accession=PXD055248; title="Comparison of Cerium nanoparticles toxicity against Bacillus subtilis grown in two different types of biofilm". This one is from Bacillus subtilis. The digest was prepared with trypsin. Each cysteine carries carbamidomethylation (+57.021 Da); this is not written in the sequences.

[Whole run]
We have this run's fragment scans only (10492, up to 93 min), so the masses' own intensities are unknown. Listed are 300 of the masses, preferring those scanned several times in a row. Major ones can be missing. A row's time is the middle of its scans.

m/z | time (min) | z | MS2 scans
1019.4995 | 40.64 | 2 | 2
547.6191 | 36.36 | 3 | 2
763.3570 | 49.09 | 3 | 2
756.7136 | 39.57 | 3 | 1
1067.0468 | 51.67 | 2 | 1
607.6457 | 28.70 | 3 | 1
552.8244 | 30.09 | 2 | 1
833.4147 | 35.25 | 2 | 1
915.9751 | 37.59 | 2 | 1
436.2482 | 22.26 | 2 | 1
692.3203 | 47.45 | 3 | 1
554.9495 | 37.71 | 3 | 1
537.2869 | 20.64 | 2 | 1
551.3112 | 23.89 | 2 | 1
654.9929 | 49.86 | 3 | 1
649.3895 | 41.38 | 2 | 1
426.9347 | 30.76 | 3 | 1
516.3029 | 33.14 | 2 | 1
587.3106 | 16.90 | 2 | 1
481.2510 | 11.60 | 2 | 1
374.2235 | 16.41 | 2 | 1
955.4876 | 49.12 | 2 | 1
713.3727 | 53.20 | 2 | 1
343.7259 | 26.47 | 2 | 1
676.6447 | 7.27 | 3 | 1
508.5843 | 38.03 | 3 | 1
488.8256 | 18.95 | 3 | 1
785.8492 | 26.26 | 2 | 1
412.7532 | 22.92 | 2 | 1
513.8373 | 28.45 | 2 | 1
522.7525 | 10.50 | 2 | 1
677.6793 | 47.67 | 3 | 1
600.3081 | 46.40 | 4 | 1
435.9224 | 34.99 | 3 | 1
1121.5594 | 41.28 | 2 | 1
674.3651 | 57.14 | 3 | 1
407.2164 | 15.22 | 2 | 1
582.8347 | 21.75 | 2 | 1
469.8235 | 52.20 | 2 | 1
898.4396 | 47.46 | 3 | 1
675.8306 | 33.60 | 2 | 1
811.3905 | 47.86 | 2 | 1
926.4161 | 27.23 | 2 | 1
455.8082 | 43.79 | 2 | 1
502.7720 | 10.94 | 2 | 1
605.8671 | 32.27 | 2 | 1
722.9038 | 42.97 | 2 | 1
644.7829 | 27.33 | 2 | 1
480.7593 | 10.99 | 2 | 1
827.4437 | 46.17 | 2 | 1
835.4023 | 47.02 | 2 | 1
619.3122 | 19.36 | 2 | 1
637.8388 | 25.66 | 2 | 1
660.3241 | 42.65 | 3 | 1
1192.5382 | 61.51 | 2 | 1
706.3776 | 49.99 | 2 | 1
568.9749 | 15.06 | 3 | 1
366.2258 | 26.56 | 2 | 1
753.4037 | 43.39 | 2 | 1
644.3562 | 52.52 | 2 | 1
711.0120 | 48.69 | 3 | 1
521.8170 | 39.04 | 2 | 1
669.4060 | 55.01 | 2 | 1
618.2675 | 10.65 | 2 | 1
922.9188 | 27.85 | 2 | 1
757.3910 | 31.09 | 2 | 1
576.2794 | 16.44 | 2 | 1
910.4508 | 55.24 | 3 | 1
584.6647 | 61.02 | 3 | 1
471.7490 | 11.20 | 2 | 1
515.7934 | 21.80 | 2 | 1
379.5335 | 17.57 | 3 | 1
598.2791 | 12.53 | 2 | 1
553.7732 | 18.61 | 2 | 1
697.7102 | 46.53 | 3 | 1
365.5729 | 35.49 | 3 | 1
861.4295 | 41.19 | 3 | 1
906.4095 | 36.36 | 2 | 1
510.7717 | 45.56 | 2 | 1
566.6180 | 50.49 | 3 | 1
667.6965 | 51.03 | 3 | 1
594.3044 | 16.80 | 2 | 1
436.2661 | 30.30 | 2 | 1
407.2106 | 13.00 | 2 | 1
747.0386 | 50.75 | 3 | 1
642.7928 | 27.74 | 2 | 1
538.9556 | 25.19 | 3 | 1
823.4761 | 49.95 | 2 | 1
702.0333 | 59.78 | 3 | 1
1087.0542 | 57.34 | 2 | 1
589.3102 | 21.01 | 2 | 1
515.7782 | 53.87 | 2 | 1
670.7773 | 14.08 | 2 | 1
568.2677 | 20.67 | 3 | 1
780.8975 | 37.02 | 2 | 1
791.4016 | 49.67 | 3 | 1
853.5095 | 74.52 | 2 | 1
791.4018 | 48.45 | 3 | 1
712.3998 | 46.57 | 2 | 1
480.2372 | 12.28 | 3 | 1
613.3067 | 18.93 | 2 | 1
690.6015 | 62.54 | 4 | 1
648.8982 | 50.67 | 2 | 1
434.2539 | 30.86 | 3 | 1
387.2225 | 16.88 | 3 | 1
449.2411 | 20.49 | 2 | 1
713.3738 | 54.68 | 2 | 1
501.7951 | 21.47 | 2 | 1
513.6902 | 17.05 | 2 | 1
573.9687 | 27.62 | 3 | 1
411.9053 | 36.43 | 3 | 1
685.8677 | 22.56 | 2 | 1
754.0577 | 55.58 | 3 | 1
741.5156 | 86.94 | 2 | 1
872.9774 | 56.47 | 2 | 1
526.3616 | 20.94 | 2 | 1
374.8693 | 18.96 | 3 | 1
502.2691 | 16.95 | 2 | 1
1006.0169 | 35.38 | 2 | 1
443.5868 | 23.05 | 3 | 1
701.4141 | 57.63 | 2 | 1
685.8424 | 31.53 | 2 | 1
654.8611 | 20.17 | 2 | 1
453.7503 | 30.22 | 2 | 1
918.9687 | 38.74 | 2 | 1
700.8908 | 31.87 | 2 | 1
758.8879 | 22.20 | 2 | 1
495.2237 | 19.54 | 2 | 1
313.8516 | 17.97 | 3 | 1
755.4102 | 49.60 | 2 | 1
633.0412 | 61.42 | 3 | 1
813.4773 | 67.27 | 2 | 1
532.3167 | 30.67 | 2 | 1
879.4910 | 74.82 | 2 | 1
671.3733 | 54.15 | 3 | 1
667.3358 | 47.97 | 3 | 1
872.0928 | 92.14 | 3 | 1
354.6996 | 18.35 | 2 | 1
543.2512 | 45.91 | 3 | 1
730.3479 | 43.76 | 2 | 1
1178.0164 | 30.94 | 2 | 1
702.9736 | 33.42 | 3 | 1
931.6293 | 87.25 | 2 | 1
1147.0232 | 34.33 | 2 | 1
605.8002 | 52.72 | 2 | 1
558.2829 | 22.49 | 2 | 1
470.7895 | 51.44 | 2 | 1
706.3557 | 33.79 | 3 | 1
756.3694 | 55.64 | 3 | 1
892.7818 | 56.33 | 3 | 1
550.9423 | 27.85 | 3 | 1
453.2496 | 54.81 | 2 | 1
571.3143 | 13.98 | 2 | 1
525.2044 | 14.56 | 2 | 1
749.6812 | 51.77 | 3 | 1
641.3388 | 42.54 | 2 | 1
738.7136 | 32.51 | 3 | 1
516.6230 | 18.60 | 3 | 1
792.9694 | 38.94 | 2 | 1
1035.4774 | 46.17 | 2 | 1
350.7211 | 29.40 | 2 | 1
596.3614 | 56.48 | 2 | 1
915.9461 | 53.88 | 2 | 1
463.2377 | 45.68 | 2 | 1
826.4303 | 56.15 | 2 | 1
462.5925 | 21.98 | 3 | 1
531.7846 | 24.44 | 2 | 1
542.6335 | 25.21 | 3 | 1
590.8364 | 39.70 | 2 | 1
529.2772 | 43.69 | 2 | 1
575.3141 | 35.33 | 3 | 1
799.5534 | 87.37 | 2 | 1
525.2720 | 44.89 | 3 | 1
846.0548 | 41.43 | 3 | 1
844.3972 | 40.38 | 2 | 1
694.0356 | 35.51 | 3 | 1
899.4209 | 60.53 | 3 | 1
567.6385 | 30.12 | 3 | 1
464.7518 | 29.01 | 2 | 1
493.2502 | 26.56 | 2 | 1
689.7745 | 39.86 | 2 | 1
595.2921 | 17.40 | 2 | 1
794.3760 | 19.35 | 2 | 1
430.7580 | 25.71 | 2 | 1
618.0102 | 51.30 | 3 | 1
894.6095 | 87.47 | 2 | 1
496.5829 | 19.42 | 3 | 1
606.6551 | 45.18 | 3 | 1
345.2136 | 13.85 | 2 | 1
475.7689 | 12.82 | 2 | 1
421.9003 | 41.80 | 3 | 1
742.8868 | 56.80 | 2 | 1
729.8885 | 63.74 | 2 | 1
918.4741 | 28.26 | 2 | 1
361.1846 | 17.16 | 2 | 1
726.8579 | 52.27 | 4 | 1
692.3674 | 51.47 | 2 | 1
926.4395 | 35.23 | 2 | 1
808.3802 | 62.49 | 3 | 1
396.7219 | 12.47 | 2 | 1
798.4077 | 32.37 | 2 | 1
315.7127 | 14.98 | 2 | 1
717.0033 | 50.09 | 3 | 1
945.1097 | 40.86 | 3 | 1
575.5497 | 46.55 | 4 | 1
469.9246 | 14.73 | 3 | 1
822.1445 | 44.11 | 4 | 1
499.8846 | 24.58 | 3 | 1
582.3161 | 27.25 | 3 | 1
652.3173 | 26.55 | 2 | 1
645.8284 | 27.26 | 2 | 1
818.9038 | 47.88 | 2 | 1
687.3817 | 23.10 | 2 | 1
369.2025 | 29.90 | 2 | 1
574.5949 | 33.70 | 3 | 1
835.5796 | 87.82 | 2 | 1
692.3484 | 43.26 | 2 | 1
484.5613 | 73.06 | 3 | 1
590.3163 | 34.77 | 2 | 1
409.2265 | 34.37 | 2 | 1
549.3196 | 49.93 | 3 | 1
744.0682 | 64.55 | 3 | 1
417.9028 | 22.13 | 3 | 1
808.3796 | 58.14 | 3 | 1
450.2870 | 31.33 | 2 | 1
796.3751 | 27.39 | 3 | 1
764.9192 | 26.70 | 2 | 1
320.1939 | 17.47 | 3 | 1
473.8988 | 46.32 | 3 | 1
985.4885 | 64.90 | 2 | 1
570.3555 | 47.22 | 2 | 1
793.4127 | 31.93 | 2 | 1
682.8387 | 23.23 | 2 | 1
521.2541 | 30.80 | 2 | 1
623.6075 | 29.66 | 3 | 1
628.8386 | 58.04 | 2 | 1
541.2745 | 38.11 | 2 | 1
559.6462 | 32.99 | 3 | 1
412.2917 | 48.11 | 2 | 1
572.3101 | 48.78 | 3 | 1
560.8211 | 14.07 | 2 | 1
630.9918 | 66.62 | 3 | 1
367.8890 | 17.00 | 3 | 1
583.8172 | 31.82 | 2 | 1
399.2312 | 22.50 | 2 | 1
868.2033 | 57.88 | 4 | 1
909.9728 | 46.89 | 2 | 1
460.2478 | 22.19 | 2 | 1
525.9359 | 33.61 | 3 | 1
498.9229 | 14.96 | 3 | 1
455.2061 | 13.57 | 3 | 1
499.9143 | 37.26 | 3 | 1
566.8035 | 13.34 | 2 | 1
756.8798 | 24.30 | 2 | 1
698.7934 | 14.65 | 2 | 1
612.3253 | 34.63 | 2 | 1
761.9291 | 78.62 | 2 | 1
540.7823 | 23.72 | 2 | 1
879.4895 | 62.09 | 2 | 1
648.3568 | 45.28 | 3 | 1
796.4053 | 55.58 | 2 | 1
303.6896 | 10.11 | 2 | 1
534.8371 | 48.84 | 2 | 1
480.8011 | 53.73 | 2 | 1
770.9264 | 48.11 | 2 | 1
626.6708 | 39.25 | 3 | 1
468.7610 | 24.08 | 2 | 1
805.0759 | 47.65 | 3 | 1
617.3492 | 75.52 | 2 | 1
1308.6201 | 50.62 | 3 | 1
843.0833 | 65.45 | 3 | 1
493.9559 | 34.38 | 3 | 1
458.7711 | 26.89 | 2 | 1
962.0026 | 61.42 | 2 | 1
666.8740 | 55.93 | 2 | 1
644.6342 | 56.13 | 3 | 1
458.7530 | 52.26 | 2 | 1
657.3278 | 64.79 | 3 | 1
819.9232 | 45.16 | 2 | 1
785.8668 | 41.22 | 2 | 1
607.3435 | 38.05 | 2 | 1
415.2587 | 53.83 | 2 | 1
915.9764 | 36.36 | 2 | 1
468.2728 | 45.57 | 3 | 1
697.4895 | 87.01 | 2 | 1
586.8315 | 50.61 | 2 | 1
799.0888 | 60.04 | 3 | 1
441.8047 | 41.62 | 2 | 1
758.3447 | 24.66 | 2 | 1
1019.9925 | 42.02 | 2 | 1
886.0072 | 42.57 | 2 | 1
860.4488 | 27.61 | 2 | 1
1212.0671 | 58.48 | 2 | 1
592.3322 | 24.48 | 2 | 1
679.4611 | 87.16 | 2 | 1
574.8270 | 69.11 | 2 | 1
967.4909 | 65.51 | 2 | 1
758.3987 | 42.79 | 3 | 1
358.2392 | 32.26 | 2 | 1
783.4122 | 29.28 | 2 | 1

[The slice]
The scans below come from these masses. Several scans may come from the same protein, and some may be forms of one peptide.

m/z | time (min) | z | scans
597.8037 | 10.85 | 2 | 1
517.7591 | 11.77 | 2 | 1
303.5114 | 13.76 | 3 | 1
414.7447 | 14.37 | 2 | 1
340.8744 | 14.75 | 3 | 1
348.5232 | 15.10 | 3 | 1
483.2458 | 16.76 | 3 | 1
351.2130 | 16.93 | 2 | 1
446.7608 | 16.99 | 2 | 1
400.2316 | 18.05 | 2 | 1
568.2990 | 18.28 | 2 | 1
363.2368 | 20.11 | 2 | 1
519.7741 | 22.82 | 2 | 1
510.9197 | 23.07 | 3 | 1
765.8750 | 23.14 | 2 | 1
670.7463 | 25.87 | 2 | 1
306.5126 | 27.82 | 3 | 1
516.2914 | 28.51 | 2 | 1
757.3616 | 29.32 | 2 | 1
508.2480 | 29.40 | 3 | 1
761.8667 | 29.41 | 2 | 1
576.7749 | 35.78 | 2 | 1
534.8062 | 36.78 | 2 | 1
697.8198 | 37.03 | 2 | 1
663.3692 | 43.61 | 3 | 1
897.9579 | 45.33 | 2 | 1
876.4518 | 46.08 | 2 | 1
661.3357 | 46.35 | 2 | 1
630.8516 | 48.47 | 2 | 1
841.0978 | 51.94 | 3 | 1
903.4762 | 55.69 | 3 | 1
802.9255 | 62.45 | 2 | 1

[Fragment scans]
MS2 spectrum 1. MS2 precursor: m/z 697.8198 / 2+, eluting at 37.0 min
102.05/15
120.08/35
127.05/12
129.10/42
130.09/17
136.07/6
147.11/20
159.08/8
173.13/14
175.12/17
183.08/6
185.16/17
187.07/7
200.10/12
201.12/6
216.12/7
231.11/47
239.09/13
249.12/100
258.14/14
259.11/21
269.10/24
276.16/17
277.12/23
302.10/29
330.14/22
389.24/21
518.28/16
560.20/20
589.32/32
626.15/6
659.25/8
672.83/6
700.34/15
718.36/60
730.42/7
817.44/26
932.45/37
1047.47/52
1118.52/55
Fragment assignments:
  102.05 a1
  120.08 F immonium
  129.10 y1-H2O
  130.09 y1-NH3
  147.11 y1
  159.08 int(AD-CO)
  187.07 int(AD)
  249.12 a2
  258.14 y2-H2O
  259.11 b2-H2O
  276.16 y2
  277.12 b2
  302.10 int(ADD)
  330.14 b3-H2O
  389.24 y3
  518.28 y4
  560.20 b5-H2O
  589.32 y5
  718.36 y6
  817.44 y7
  932.45 y8
  1047.47 y9
  1118.52 y10
Assignment: EFADDVEAEIEK
Certainty: almost certain
Runners-up: none
From: Protein LiaH (liaH, O32201)

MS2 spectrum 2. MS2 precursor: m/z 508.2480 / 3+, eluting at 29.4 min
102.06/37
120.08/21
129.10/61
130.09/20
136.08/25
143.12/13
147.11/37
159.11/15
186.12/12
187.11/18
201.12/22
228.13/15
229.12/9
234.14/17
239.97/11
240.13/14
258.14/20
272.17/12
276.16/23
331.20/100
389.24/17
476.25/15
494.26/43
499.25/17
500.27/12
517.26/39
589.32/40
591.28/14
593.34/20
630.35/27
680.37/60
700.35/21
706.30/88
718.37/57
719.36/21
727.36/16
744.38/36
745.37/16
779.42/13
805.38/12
Against scan 1, the neutral mass is about 128.10 Da heavier. Shared peaks include that scan's y1, y2, y3, y5 and y6.
Fragment assignments:
  102.06 E immonium
  120.08 F immonium
  129.10 y1-H2O
  130.09 y1-NH3
  147.11 y1
  240.13 b2-H2O
  258.14 b2
  276.16 y2
  389.24 y3
  476.25 b4
  500.27 y4-H2O
  589.32 y5
  591.28 b5
  700.35 y6-H2O
  706.30 b6
  718.37 y6
  805.38 b7
Assignment: KEFADDVEAEIEK
Certainty: almost certain
Runners-up: none
From: Protein LiaH (liaH, O32201)

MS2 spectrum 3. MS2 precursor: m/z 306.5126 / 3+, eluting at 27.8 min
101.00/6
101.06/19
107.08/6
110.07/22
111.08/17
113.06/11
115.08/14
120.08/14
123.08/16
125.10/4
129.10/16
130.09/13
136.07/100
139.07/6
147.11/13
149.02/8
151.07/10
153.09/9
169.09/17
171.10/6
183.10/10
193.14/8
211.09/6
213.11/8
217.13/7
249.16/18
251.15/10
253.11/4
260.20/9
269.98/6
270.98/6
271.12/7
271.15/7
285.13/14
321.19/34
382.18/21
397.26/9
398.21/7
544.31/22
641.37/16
Fragment assignments:
  110.07 H immonium
  120.08 F immonium
  129.10 y1-H2O
  130.09 y1-NH3
  136.07 Y immonium
  147.11 y1
  249.16 a2
  251.15 int(HI)
  260.20 y2
  285.13 int(FH)
  321.19 y5++
  397.26 y3
  544.31 y4
  641.37 y5
Assignment: IYPFHIK
Certainty: almost certain
Runners-up: none
From: Spore coat protein B (cotB, P07789)

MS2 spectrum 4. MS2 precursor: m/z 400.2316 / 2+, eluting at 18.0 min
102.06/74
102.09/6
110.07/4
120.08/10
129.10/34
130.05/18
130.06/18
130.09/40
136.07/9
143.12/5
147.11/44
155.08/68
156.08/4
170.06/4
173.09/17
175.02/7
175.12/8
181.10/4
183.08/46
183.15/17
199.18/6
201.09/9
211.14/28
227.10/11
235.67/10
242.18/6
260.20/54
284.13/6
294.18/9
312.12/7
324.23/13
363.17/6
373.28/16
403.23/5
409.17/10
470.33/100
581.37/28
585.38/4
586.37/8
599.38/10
Fragment assignments:
  102.06 a1
  129.10 y1-H2O
  130.09 y1-NH3
  147.11 y1
  173.09 a2
  183.08 b2-H2O
  183.15 int(PL-CO)
  201.09 b2
  211.14 int(PL)
  227.10 int(EP)
  235.67 y4++
  242.18 y2-H2O
  260.20 y2
  312.12 b3-H2O
  324.23 int(PLL)
  373.28 y3
  409.17 b4-H2O
  470.33 y4
  581.37 y5-H2O
  599.38 y5
Assignment: EAEPLLK
Certainty: almost certain
Runners-up: none
From: Methionine-binding lipoprotein MetQ (metQ, O32167)

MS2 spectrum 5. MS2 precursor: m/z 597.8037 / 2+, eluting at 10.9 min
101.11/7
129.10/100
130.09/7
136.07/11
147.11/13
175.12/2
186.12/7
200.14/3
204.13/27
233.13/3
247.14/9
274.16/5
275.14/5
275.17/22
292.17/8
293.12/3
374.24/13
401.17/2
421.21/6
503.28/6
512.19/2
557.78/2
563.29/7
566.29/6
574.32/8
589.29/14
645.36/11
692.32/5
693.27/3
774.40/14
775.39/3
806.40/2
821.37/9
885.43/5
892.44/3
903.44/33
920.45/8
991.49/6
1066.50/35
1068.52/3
Fragment assignments:
  101.11 a1
  129.10 y1-H2O
  130.09 y1-NH3
  136.07 Y immonium
  147.11 y1
  186.12 y2-H2O
  204.13 y2
  274.16 b2-H2O
  275.14 b2-NH3
  275.17 y3
  292.17 b2
  293.12 int(YE)
  374.24 y4
  401.17 int(EEAA)
  421.21 b3
  503.28 y5
  574.32 y6
  589.29 p-NH3++
  645.36 y7
  692.32 b6
  774.40 y8
  821.37 b7
  885.43 y9-H2O
  892.44 a8
  903.44 y9
  920.45 b8
  991.49 b9
  1066.50 y10
Assignment: KYEEAAEVAGK
Certainty: almost certain
Runners-up: none
From: Protein LiaH (liaH, O32201)

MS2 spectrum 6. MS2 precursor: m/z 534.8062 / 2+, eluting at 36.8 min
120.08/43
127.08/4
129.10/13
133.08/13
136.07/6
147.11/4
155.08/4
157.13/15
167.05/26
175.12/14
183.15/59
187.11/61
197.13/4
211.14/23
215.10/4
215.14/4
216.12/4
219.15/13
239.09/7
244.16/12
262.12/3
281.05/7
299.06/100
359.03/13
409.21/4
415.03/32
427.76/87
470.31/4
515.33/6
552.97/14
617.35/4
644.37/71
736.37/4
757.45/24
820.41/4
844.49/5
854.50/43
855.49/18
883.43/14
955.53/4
Fragment assignments:
  175.12 y1
  187.11 a2
  215.10 b2
  427.76 y7++
  515.33 y4
  644.37 y5
  757.45 y6
  854.50 y7
Assignment: DVPIEQVIR
Certainty: highly likely
Runners-up: none
From: Hydroxymethylglutaryl-CoA lyase YngG (yngG, O34873)

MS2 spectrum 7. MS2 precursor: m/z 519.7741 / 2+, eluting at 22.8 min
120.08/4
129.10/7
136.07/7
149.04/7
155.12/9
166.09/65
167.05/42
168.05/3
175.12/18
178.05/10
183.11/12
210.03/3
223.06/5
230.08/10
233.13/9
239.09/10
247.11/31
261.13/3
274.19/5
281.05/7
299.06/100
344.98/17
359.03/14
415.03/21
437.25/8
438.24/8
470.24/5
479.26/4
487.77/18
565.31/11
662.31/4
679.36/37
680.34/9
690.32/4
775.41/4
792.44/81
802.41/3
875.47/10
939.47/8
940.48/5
Fragment assignments:
  136.07 Y immonium
  175.12 y1
  183.11 b2-CH4SO
  247.11 b2
  274.19 y2
  437.25 y3
  438.24 y7-CH4SO++
  470.24 y7++
  565.31 y4
  662.31 y5-NH3
  679.36 y5
  775.41 y6-NH3
  792.44 y6
  875.47 y7-CH4SO
  939.47 y7
Assignment: VM[+15.9949]LNQYVR
Certainty: almost certain
Runners-up: none
From: Protein LiaH (liaH, O32201)

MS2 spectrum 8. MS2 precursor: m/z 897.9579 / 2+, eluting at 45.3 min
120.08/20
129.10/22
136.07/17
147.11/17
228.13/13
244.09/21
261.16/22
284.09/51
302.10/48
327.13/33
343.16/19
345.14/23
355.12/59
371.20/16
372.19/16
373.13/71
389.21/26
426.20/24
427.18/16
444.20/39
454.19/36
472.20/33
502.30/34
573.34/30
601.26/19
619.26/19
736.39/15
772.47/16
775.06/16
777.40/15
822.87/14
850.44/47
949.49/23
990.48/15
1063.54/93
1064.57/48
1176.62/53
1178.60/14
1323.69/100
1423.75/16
Fragment assignments:
  120.08 F immonium
  129.10 y1-H2O
  136.07 Y immonium
  147.11 y1
  228.13 int(IN)
  244.09 int(GDA)
  261.16 y2
  284.09 b3-H2O
  302.10 b3
  355.12 b4-H2O
  371.20 y3-H2O
  372.19 y3-NH3
  373.13 b4
  389.21 y3
  444.20 a5
  454.19 b5-H2O
  472.20 b5
  502.30 y4
  573.34 y5
  601.26 b6-H2O
  619.26 b6
  736.39 y6
  850.44 y7
  949.49 y8
  1063.54 y9
  1176.62 y10
  1323.69 y11
Assignment: EGDAVFINVNYAIQNK
Certainty: almost certain
Runners-up: none
From: Methionine-binding lipoprotein MetQ (metQ, O32167)

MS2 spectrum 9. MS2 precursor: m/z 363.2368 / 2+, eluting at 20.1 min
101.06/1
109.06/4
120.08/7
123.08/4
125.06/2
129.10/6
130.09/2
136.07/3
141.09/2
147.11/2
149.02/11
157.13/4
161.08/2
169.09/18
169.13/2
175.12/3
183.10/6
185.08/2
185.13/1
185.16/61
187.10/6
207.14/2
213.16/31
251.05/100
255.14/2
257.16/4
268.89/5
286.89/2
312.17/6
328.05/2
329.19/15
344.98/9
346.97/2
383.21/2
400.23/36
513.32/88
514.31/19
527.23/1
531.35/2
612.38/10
Fragment assignments:
  175.12 y1
  185.16 a2
  213.16 b2
  255.14 y2-NH3
  257.16 y5++
  312.17 y3-NH3
  329.19 y3
  383.21 y4-NH3
  400.23 y4
  513.32 y5
  612.38 y6
Assignment: LVIAGPR
Certainty: almost certain
Runners-up: none
From: 4-hydroxy-tetrahydrodipicolinate reductase (dapB, P42976)

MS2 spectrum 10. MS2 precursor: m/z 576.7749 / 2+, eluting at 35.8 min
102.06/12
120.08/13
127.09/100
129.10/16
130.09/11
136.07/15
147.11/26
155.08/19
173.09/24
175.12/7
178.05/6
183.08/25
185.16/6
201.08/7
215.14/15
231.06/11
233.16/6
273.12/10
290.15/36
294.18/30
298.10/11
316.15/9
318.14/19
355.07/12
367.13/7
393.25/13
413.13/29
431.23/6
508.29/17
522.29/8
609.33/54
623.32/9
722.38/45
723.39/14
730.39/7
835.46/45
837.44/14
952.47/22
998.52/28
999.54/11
Fragment assignments:
  102.06 a1
  120.08 F immonium
  129.10 y1-H2O
  130.09 y1-NH3
  147.11 y1
  173.09 a2
  183.08 b2-H2O
  201.08 b2
  294.18 y2
  298.10 b3-H2O
  316.15 int(DLS)
  393.25 y3
  413.13 b4-H2O
  522.29 y4
  609.33 y5
  837.44 y7
  952.47 y8
Assignment: EADDLSEVFK
Certainty: almost certain
Runners-up: none
From: Spore coat protein B (cotB, P07789)

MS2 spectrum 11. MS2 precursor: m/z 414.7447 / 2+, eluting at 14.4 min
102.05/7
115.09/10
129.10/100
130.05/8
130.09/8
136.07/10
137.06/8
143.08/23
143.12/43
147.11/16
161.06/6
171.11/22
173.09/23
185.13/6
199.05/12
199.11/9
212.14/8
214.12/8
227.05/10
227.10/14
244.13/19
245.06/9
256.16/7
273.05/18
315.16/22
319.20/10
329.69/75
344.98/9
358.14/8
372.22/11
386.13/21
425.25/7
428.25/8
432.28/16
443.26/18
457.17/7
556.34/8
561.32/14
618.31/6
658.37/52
Fragment assignments:
  102.05 E immonium
  129.10 y1-H2O
  130.09 y1-NH3
  143.12 a2
  147.11 y1
  171.11 b2
  319.20 y3
  329.69 y6++
  432.28 y4
  561.32 y5
  658.37 y6
Assignment: VAPELTAK
Certainty: almost certain
Runners-up: none
From: Methionine-binding lipoprotein MetQ (metQ, O32167)

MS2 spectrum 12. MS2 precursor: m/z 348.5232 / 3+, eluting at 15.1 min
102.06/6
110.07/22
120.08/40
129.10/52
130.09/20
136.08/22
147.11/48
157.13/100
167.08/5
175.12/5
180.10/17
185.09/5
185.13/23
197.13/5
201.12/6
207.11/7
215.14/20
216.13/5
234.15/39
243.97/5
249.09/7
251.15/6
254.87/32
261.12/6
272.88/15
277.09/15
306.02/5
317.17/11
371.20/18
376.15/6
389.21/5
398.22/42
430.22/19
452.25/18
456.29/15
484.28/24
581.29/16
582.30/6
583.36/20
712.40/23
Fragment assignments:
  102.06 E immonium
  110.07 H immonium
  129.10 y1-H2O
  130.09 y1-NH3
  147.11 y1
  157.13 a2
  185.13 b2
  216.13 y2-H2O
  234.15 y2
  249.09 int(M[+15.9949]E-CO)
  251.15 int(LH)
  261.12 int(LM[+15.9949])
  277.09 int(M[+15.9949]E)
  371.20 y3
  376.15 int(M[+15.9949]EV)
  398.22 y7-CH4SO++
  430.22 y7++
  484.28 y4
  583.36 y5
  712.40 y6
Assignment: ALM[+15.9949]EVLHSK
Certainty: almost certain
Runners-up: none
From: Methionine-binding lipoprotein MetQ (metQ, O32167)

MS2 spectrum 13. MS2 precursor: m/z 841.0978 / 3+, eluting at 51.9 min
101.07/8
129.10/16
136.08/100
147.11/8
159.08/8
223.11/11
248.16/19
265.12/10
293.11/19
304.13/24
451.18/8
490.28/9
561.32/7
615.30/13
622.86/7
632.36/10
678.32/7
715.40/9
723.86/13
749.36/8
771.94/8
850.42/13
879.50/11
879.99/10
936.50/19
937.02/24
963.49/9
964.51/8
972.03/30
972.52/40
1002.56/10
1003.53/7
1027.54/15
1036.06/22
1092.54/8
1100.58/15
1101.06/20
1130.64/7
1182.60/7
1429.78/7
Fragment assignments:
  101.07 Q immonium
  129.10 y1-H2O
  136.08 Y immonium
  147.11 y1
  159.08 b2
  248.16 y2
  304.13 b3-H2O
  451.18 b4
  490.28 y4
  561.32 y5
  632.36 y6
  715.40 y13++
  771.94 y14++
  879.50 y16++
  936.50 y17++
  972.03 y18++
  1002.56 y9
  1027.54 y19-NH3++
  1036.06 y19++
  1100.58 y20++
  1130.64 y10
  1429.78 y13
Assignment: ASYEQANSQLADLKEQLAALETK
Certainty: almost certain
Runners-up: none
From: Protein LiaH (liaH, O32201)

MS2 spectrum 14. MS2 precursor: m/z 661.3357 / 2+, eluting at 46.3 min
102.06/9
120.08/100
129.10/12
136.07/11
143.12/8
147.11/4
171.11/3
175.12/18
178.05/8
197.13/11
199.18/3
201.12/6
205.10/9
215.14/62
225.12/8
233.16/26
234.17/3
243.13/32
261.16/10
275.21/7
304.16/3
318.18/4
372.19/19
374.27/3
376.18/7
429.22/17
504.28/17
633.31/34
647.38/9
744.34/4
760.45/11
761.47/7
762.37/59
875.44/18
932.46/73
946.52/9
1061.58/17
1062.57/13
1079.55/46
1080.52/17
Fragment assignments:
  102.06 a1
  120.08 F immonium
  143.12 int(GL-CO)
  171.11 int(GL)
  175.12 y1
  201.12 int(SL)
  205.10 int(FG)
  215.14 a2
  225.12 b2-H2O
  233.16 int(LF-CO)
  243.13 b2
  261.16 int(LF)
  304.16 y2
  318.18 int(LFG)
  372.19 b3-H2O
  429.22 b4-H2O
  504.28 y4
  633.31 y5
  744.34 y6-H2O
  762.37 y6
  875.44 y7
  932.46 y8
  1079.55 y9
Assignment: ELFGLEESLER
Certainty: almost certain
Runners-up: none
From: ATP-dependent protease PrkA (prkA, P39134)

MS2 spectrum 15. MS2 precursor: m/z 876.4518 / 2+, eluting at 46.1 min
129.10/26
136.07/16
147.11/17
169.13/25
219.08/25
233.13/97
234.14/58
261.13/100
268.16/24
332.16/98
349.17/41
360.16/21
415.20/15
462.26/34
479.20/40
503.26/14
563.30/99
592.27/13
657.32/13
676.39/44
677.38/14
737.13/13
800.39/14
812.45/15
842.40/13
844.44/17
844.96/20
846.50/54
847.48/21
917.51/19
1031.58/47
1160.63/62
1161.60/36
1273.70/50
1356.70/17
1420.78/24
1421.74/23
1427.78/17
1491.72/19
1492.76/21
Fragment assignments:
  129.10 y1-H2O
  147.11 y1
  219.08 int(AM[+15.9949])
  233.13 a2
  234.14 y2
  261.13 b2
  268.16 b3-CH4SO
  332.16 b3
  349.17 y3
  415.20 b4-CH4SO
  462.26 y4
  479.20 b4
  563.30 y5
  592.27 b5
  676.39 y6
  846.50 y8
  1031.58 y10
  1160.63 y11
  1273.70 y12
  1427.78 y14-CH4SO
Assignment: M[+15.9949]LAM[+15.9949]LENAGLITLDSK
Certainty: almost certain
Runners-up: none
From: Methionine-binding lipoprotein MetQ (metQ, O32167)

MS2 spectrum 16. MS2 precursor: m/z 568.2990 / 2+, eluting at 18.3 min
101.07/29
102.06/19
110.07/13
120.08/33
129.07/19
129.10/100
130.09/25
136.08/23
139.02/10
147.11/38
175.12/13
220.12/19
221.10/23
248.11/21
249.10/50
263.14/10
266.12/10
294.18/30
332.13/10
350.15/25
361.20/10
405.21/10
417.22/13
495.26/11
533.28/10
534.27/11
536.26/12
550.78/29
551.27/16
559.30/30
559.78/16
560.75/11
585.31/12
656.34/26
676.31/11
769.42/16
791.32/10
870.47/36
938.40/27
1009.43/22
Fragment assignments:
  101.07 a1
  110.07 H immonium
  120.08 F immonium
  129.10 y1-H2O
  130.09 y1-NH3
  136.08 Y immonium
  147.11 y1
  248.11 b2-H2O
  249.10 b2-NH3
  266.12 b2
  294.18 y2
  350.15 b3-NH3
  405.21 y3-NH3
  495.26 y8-H2O++
  533.28 b5-H2O
  534.27 b5-NH3
  559.30 p-H2O++
  559.78 p-NH3++
  585.31 y4
  656.34 y5
  769.42 y6
  870.47 y7
Assignment: QHTIAYQFK
Certainty: almost certain
Runners-up: none
From: Protein LiaH (liaH, O32201)

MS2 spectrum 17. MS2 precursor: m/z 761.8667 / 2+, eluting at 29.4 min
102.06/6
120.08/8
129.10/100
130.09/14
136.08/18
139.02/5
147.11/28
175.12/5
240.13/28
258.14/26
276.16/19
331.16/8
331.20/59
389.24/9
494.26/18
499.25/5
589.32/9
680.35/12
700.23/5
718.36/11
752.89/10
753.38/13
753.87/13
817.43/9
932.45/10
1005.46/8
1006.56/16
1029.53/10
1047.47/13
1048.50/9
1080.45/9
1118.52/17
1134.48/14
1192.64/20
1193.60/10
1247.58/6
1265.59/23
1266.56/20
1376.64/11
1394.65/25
The same neutral mass as scan 2, at another charge and at about the same time. Recurring here: scan 2's b2, y1, y2, y3, y5 and y6.
Fragment assignments:
  102.06 E immonium
  120.08 F immonium
  129.10 y1-H2O
  130.09 y1-NH3
  147.11 y1
  240.13 b2-H2O
  258.14 b2
  276.16 y2
  389.24 y3
  589.32 y5
  718.36 y6
  817.43 y7
  932.45 y8
  1005.46 b9
  1047.47 y9
  1118.52 y10
  1134.48 b10
  1247.58 b11
  1265.59 y11
  1376.64 b12
  1394.65 y12
Assignment: KEFADDVEAEIEK
Certainty: almost certain
Runners-up: none
From: Protein LiaH (liaH, O32201)

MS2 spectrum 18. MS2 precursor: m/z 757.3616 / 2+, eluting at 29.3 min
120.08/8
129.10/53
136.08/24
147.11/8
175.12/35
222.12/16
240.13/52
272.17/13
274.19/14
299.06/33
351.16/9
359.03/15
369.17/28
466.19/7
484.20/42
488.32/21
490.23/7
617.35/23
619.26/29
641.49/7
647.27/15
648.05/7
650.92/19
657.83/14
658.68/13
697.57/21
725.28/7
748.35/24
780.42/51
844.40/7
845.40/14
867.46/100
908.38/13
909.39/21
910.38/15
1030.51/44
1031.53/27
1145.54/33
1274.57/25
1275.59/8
Fragment assignments:
  136.08 Y immonium
  175.12 y1
  222.12 b2-H2O
  240.13 b2
  274.19 y2
  351.16 b3-H2O
  369.17 b3
  466.19 b4-H2O
  484.20 b4
  488.32 y4
  617.35 y5
  647.27 b5
  748.35 p-H2O++
  780.42 y6
  867.46 y7
  1030.51 y8
  1145.54 y9
  1274.57 y10
Assignment: [-17.0265]-QKEDYSYETIVR
Certainty: almost certain
Runners-up: none
From: Spore coat protein B (cotB, P07789)

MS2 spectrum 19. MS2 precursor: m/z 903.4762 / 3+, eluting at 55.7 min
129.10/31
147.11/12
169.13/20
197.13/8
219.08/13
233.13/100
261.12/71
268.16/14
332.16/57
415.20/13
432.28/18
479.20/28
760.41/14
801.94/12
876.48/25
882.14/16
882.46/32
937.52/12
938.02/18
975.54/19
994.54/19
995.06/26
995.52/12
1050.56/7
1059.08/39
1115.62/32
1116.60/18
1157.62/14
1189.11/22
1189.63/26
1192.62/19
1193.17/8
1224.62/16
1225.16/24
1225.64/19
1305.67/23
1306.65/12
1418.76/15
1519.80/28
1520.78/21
Relative to scan 15, the neutral mass is about 956.52 Da heavier. The peaks in common include that scan's b2, b3, b4 and y1. Moved by the same mass: that scan's y3 to 1305.67 (y12 here), y4 to 1418.76 (y13 here), y5 to 1519.80 (y14 here).
Fragment assignments:
  129.10 y1-H2O
  147.11 y1
  197.13 b2-CH4SO
  219.08 int(AM[+15.9949])
  233.13 a2
  261.12 b2
  268.16 b3-CH4SO
  332.16 b3
  415.20 b4-CH4SO
  432.28 y4
  479.20 b4
  760.41 y14++
  876.48 y8
  882.14 p-CH4SO+++
  882.46 p-CH4SO+++ 13C
  937.52 y18++
  975.54 y9
  994.54 y19++
  1050.56 y20-NH3++
  1059.08 y20++
  1115.62 y21++
  1189.11 y22++
  1305.67 y12
  1418.76 y13
  1519.80 y14
Assignment: M[+15.9949]LAM[+15.9949]LENAGLITLDSKVETVDATLK
Certainty: almost certain
Runners-up: none
From: Methionine-binding lipoprotein MetQ (metQ, O32167)

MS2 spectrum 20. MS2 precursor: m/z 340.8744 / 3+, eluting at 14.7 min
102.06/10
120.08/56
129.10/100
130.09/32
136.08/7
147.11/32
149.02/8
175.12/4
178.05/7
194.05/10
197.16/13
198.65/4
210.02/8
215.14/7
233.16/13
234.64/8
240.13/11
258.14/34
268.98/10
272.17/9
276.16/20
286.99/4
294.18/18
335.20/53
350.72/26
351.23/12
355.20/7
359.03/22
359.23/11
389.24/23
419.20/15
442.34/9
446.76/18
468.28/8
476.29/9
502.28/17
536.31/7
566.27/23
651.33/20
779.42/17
Fragment assignments:
  102.06 E immonium
  120.08 F immonium
  129.10 y1-H2O
  130.09 y1-NH3
  147.11 y1
  234.64 b4-NH3++
  258.14 y2-H2O
  276.16 y2
  335.20 p-NH3+++
  389.24 y3
  446.76 y7++
  468.28 b4-NH3
  536.31 y4
  651.33 y5
  779.42 y6
Assignment: KIKDFIEK
Certainty: almost certain
Runners-up: none
From: Methionine-binding lipoprotein MetQ (metQ, O32167)

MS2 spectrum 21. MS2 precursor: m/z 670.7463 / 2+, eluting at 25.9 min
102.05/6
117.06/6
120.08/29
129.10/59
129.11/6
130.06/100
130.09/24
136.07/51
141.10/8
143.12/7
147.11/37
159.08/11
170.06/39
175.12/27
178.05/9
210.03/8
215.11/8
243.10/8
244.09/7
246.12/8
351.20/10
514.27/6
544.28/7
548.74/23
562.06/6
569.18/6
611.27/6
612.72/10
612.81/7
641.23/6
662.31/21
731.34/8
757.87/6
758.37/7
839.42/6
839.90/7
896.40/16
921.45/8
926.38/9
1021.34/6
Fragment assignments: none
Assignment: unknown

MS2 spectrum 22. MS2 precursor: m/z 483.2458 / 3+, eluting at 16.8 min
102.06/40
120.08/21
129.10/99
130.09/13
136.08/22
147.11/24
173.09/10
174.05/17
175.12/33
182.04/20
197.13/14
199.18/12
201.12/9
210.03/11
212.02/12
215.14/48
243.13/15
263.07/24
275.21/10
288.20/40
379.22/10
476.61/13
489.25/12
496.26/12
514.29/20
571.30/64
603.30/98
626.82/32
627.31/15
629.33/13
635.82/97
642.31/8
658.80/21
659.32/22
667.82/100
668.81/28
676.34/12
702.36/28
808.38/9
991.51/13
Fragment assignments:
  102.06 E immonium
  175.12 y1
  215.14 a2
  243.13 b2
  288.20 y2
  496.26 b4-NH3
  571.30 y9-CH4SO++
  603.30 y9++
  629.33 y5-CH4SO
  635.82 y10-CH4SO++
  659.32 y10-NH3++
  667.82 y10++
Assignment: IENRIEEM[+15.9949]EIR
Certainty: highly likely
Runners-up: none
From: Protein LiaH (liaH, O32201)

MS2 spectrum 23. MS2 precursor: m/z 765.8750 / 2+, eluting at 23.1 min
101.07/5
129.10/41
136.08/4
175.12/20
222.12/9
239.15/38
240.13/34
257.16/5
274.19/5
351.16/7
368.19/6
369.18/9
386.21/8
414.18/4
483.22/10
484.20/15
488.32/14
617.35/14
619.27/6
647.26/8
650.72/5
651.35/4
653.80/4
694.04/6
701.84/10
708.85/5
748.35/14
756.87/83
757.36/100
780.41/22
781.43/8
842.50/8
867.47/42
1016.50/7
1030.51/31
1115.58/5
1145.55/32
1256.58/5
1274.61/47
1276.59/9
Relative to scan 18, the neutral mass is about 17.03 Da heavier. Recurring here: that scan's y1, y2, y4, y5, y6, y7, y8 and y9. Moved by the same mass: that scan's b2 to 257.16, b3 to 386.21.
Fragment assignments:
  101.07 a1
  136.08 Y immonium
  175.12 y1
  239.15 b2-H2O
  240.13 b2-NH3
  257.16 b2
  274.19 y2
  368.19 b3-H2O
  369.18 b3-NH3
  386.21 b3
  483.22 b4-H2O
  484.20 b4-NH3
  488.32 y4
  617.35 y5
  647.26 b5-NH3
  701.84 y11++
  756.87 p-H2O++
  757.36 p-NH3++
  780.41 y6
  867.47 y7
  1030.51 y8
  1145.55 y9
  1256.58 y10-H2O
  1274.61 y10
Assignment: QKEDYSYETIVR
Certainty: almost certain
Runners-up: none
From: Spore coat protein B (cotB, P07789)

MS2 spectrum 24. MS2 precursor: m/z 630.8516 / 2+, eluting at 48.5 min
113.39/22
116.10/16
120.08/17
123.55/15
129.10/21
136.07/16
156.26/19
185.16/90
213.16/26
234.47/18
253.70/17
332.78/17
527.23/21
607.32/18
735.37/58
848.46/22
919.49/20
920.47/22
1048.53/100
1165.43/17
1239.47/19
Fragment assignments: none
Assignment: none found

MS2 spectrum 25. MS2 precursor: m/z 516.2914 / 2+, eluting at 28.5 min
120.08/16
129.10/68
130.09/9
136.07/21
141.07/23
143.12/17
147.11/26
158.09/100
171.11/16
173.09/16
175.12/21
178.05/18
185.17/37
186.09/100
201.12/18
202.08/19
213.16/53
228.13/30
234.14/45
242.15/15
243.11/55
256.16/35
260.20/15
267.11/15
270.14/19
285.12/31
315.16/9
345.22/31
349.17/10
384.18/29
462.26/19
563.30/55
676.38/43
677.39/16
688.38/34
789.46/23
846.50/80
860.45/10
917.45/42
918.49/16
Relative to scan 15, the neutral mass is about 720.32 Da lighter. Recurring here: scan 15's y1, y2, y3, y4, y5, y6 and y8.
Fragment assignments:
  129.10 y1-H2O
  130.09 y1-NH3
  143.12 int(GL-CO)
  147.11 y1
  158.09 a2
  171.11 int(GL)
  186.09 b2
  234.14 y2
  242.15 int(AGL)
  243.11 b3
  349.17 y3
  462.26 y4
  563.30 y5
  676.38 y6
  789.46 y7
  846.50 y8
Assignment: NAGLITLDSK
Certainty: almost certain
Runners-up: none
From: Methionine-binding lipoprotein MetQ (metQ, O32167)

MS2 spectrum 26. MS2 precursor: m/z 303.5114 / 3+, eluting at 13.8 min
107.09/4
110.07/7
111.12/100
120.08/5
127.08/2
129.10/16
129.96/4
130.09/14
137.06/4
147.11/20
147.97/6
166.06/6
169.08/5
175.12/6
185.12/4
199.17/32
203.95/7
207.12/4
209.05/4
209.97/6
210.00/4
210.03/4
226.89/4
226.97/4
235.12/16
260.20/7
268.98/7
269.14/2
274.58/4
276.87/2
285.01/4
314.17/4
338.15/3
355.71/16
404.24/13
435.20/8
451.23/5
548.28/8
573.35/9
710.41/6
Fragment assignments:
  110.07 H immonium
  129.10 y1-H2O
  130.09 y1-NH3
  147.11 y1
  260.20 y2
  314.17 int(AEI)
  338.15 int(HAE)
  355.71 y6++
  404.24 y7++
  435.20 int(PHAE)
  451.23 int(HAEI)
  548.28 int(PHAEI)
  573.35 y5
  710.41 y6
Assignment: TPHAEILK
Certainty: almost certain
Runners-up: none
From: Methionine-binding lipoprotein MetQ (metQ, O32167)

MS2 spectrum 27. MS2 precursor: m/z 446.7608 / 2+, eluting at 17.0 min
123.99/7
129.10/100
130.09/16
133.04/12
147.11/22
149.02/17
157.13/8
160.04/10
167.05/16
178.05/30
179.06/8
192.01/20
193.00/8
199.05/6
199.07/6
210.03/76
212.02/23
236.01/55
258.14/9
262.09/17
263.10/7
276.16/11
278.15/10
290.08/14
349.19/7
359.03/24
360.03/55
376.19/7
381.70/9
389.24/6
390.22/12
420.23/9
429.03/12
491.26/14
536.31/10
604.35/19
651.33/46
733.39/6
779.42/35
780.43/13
Compared with scan 20, the neutral mass is about 128.09 Da lighter. The peaks in common include scan 20's y1, y2, y3, y4, y5 and y6.
Fragment assignments:
  129.10 y1-H2O
  130.09 y1-NH3
  147.11 y1
  258.14 y2-H2O
  276.16 y2
  376.19 int(DFI)
  381.70 y6-NH3++
  389.24 y3
  390.22 y6++
  536.31 y4
  651.33 y5
  779.42 y6
Assignment: IKDFIEK
Certainty: almost certain
Runners-up: none
From: Methionine-binding lipoprotein MetQ (metQ, O32167)
Another precursor seems to contribute: CELAAAMK, charge 2, m/z 447.21; its peaks: y2 278.15, b2 290.08, y3 349.19, y4 420.23, y5 491.26, y6 604.35, y7 733.39

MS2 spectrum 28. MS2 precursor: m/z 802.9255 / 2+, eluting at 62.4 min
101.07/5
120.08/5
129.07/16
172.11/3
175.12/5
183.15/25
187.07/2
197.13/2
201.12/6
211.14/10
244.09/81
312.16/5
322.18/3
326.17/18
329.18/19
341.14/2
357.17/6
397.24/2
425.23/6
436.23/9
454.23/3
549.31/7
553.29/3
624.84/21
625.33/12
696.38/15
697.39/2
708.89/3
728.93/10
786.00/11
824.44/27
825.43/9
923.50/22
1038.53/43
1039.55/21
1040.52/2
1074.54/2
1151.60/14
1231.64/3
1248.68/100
Fragment assignments:
  101.07 a2
  120.08 F immonium
  129.07 b2
  175.12 y1
  183.15 int(LP-CO)
  187.07 int(AD)
  211.14 int(LP)
  244.09 b3
  322.18 y2
  326.17 int(DLP)
  329.18 a4
  357.17 b4
  436.23 y3
  454.23 b5
  549.31 y4
  553.29 int(PIDVQ)
  624.84 y10++
  696.38 y5
  824.44 y6
  923.50 y7
  1038.53 y8
  1151.60 y9
  1231.64 y10-NH3
  1248.68 y10
Assignment: GADLPIDVQFINFR
Certainty: almost certain
Runners-up: none
From: Nucleotide-binding protein BSU11020 (yitK, O06746)

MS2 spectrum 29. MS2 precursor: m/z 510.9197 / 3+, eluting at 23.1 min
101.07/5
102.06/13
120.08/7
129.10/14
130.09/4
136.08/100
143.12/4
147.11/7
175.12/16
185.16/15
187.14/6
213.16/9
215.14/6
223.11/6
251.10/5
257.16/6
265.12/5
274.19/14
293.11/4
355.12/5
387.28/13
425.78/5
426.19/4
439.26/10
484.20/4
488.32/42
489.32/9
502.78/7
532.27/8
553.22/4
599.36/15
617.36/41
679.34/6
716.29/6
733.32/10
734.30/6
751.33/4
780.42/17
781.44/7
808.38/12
Same neutral mass as scan 23, at another charge and at about the same time. Recurring here: scan 23's b2, y1, y2, y4, y5 and y6.
Fragment assignments:
  101.07 a1
  102.06 E immonium
  136.08 Y immonium
  175.12 y1
  185.16 int(IV-CO)
  187.14 int(TI-CO)
  213.16 int(IV)
  215.14 int(TI)
  223.11 int(YS-CO)
  251.10 int(YS)
  257.16 b2
  265.12 int(YE-CO)
  274.19 y2
  293.11 int(YE)
  387.28 y3
  484.20 b4-NH3
  488.32 y4
  599.36 y5-H2O
  617.36 y5
  733.32 b6-H2O
  734.30 b6-NH3
  751.33 b6
  780.42 y6
Assignment: QKEDYSYETIVR
Certainty: almost certain
Runners-up: none
From: Spore coat protein B (cotB, P07789)

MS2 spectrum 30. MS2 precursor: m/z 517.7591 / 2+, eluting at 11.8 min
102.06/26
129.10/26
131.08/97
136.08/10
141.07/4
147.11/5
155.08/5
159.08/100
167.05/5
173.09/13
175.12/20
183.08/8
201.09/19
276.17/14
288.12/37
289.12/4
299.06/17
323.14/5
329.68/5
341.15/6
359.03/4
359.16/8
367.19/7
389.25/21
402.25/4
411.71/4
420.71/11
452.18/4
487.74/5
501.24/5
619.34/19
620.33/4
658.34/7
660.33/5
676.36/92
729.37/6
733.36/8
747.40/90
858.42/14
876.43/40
Fragment assignments:
  102.06 E immonium
  131.08 a2
  141.07 b2-H2O
  159.08 b2
  173.09 int(AE-CO)
  175.12 y1
  183.08 int(AE-H2O)
  201.09 int(AE)
  276.17 y2
  288.12 b3
  329.68 y6-H2O++
  341.15 b4-H2O
  359.16 b4
  389.25 y3
  619.34 y5
  658.34 y6-H2O
  676.36 y6
  747.40 y7
  858.42 y8-H2O
Assignment: SAEAGTELTR
Certainty: almost certain
Runners-up: none
From: Protein LiaH (liaH, O32201)

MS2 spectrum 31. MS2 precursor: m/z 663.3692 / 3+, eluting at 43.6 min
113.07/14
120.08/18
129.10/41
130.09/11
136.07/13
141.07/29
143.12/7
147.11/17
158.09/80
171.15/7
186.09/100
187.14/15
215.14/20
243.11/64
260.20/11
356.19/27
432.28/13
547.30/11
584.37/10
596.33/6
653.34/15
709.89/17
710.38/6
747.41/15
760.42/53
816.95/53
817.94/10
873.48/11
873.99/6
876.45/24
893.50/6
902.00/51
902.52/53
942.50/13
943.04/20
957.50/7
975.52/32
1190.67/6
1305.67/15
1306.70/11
Against scan 25, the neutral mass is about 956.52 Da heavier. Recurring here: that scan's b2, b3 and y1. Shifted by that mass: scan 25's y2 to 1190.67 (y11 here), y3 to 1305.67 (y12 here).
Fragment assignments:
  129.10 y1-H2O
  130.09 y1-NH3
  147.11 y1
  158.09 a2
  186.09 b2
  187.14 int(IT-CO)
  215.14 int(IT)
  243.11 b3
  260.20 y2
  356.19 b4
  432.28 y4
  547.30 y5
  653.34 y12++
  709.89 y13++
  747.41 y7
  760.42 y14++
  816.95 y15++
  876.45 y8
  893.50 y17-NH3++
  902.00 y17++
  975.52 y9
  1190.67 y11
  1305.67 y12
Assignment: NAGLITLDSKVETVDATLK
Certainty: almost certain
Runners-up: none
From: Methionine-binding lipoprotein MetQ (metQ, O32167)

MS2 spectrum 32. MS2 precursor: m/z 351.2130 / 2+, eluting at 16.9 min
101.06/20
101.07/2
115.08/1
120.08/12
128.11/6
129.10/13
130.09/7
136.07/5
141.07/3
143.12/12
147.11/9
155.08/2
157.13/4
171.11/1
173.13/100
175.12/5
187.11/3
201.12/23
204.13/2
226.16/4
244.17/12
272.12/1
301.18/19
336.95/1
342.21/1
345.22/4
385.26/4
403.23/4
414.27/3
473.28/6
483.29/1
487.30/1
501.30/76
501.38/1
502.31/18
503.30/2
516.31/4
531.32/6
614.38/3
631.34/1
Fragment assignments:
  129.10 y1-H2O
  130.09 y1-NH3
  143.12 int(LG-CO)
  147.11 y1
  155.08 int(GP)
  171.11 int(LG)
  173.13 a2
  201.12 b2
  226.16 y2-H2O
  244.17 y2
  301.18 y3
  342.21 p-H2O++
  414.27 y4
  483.29 y5-H2O
  501.30 y5
  614.38 y6
Assignment: SISLGPK
Certainty: highly likely
Runners-up: none
From: Spore coat protein B (cotB, P07789)

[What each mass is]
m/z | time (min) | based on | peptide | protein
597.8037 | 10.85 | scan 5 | KYEEAAEVAGK | liaH
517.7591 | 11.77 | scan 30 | SAEAGTELTR | liaH
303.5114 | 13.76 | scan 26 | TPHAEILK | metQ
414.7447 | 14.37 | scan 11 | VAPELTAK | metQ
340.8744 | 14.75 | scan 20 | KIKDFIEK | metQ
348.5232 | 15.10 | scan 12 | ALM[+15.9949]EVLHSK | metQ
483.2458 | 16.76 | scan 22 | IENRIEEM[+15.9949]EIR | liaH
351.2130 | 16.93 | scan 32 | SISLGPK | cotB
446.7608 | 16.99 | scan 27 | IKDFIEK | metQ
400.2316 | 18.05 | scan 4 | EAEPLLK | metQ
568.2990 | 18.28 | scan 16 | QHTIAYQFK | liaH
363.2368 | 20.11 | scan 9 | LVIAGPR | dapB
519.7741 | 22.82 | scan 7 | VM[+15.9949]LNQYVR | liaH
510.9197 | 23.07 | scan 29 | QKEDYSYETIVR | cotB
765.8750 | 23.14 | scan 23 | QKEDYSYETIVR | cotB
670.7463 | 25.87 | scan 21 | unlabelled | -
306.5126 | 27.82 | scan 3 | IYPFHIK | cotB
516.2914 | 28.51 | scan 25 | NAGLITLDSK | metQ
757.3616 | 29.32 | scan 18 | [-17.0265]-QKEDYSYETIVR | cotB
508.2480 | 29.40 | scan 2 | KEFADDVEAEIEK | liaH
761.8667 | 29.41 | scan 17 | KEFADDVEAEIEK | liaH
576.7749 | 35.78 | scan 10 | EADDLSEVFK | cotB
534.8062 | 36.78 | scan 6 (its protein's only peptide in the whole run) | DVPIEQVIR | yngG (rests on one peptide)
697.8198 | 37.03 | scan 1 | EFADDVEAEIEK | liaH
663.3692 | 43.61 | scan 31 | NAGLITLDSKVETVDATLK | metQ
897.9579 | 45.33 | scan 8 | EGDAVFINVNYAIQNK | metQ
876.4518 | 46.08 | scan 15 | M[+15.9949]LAM[+15.9949]LENAGLITLDSK | metQ
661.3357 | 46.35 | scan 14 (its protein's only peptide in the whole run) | ELFGLEESLER | prkA (rests on one peptide)
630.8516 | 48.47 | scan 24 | unlabelled | -
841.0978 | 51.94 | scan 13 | ASYEQANSQLADLKEQLAALETK | liaH
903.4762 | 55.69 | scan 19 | M[+15.9949]LAM[+15.9949]LENAGLITLDSKVETVDATLK | metQ
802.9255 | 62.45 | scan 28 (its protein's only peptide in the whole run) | GADLPIDVQFINFR | yitK (rests on one peptide)

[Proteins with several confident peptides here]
- Scans 1, 2, 5, 7, 13, 16, 17, 22 and 30: 8 peptides of Protein LiaH (liaH, O32201). These scans cover residues 26-33, 49-57, 59-69, 105-127, 170-180 and 186-208 of its 225 residues.
- Scans 3, 10, 18, 23, 29 and 32: 4 peptides of Spore coat protein B (cotB, P07789). These scans cover residues 164-173, 213-226 and 359-370 of its 380 residues.
- Scans 4, 8, 11, 12, 15, 19, 20, 25, 26, 27 and 31: 11 peptides of Methionine-binding lipoprotein MetQ (metQ, O32167). These scans cover residues 40-54, 145-169, 183-190, 196-211 and 247-263 of its 274 residues.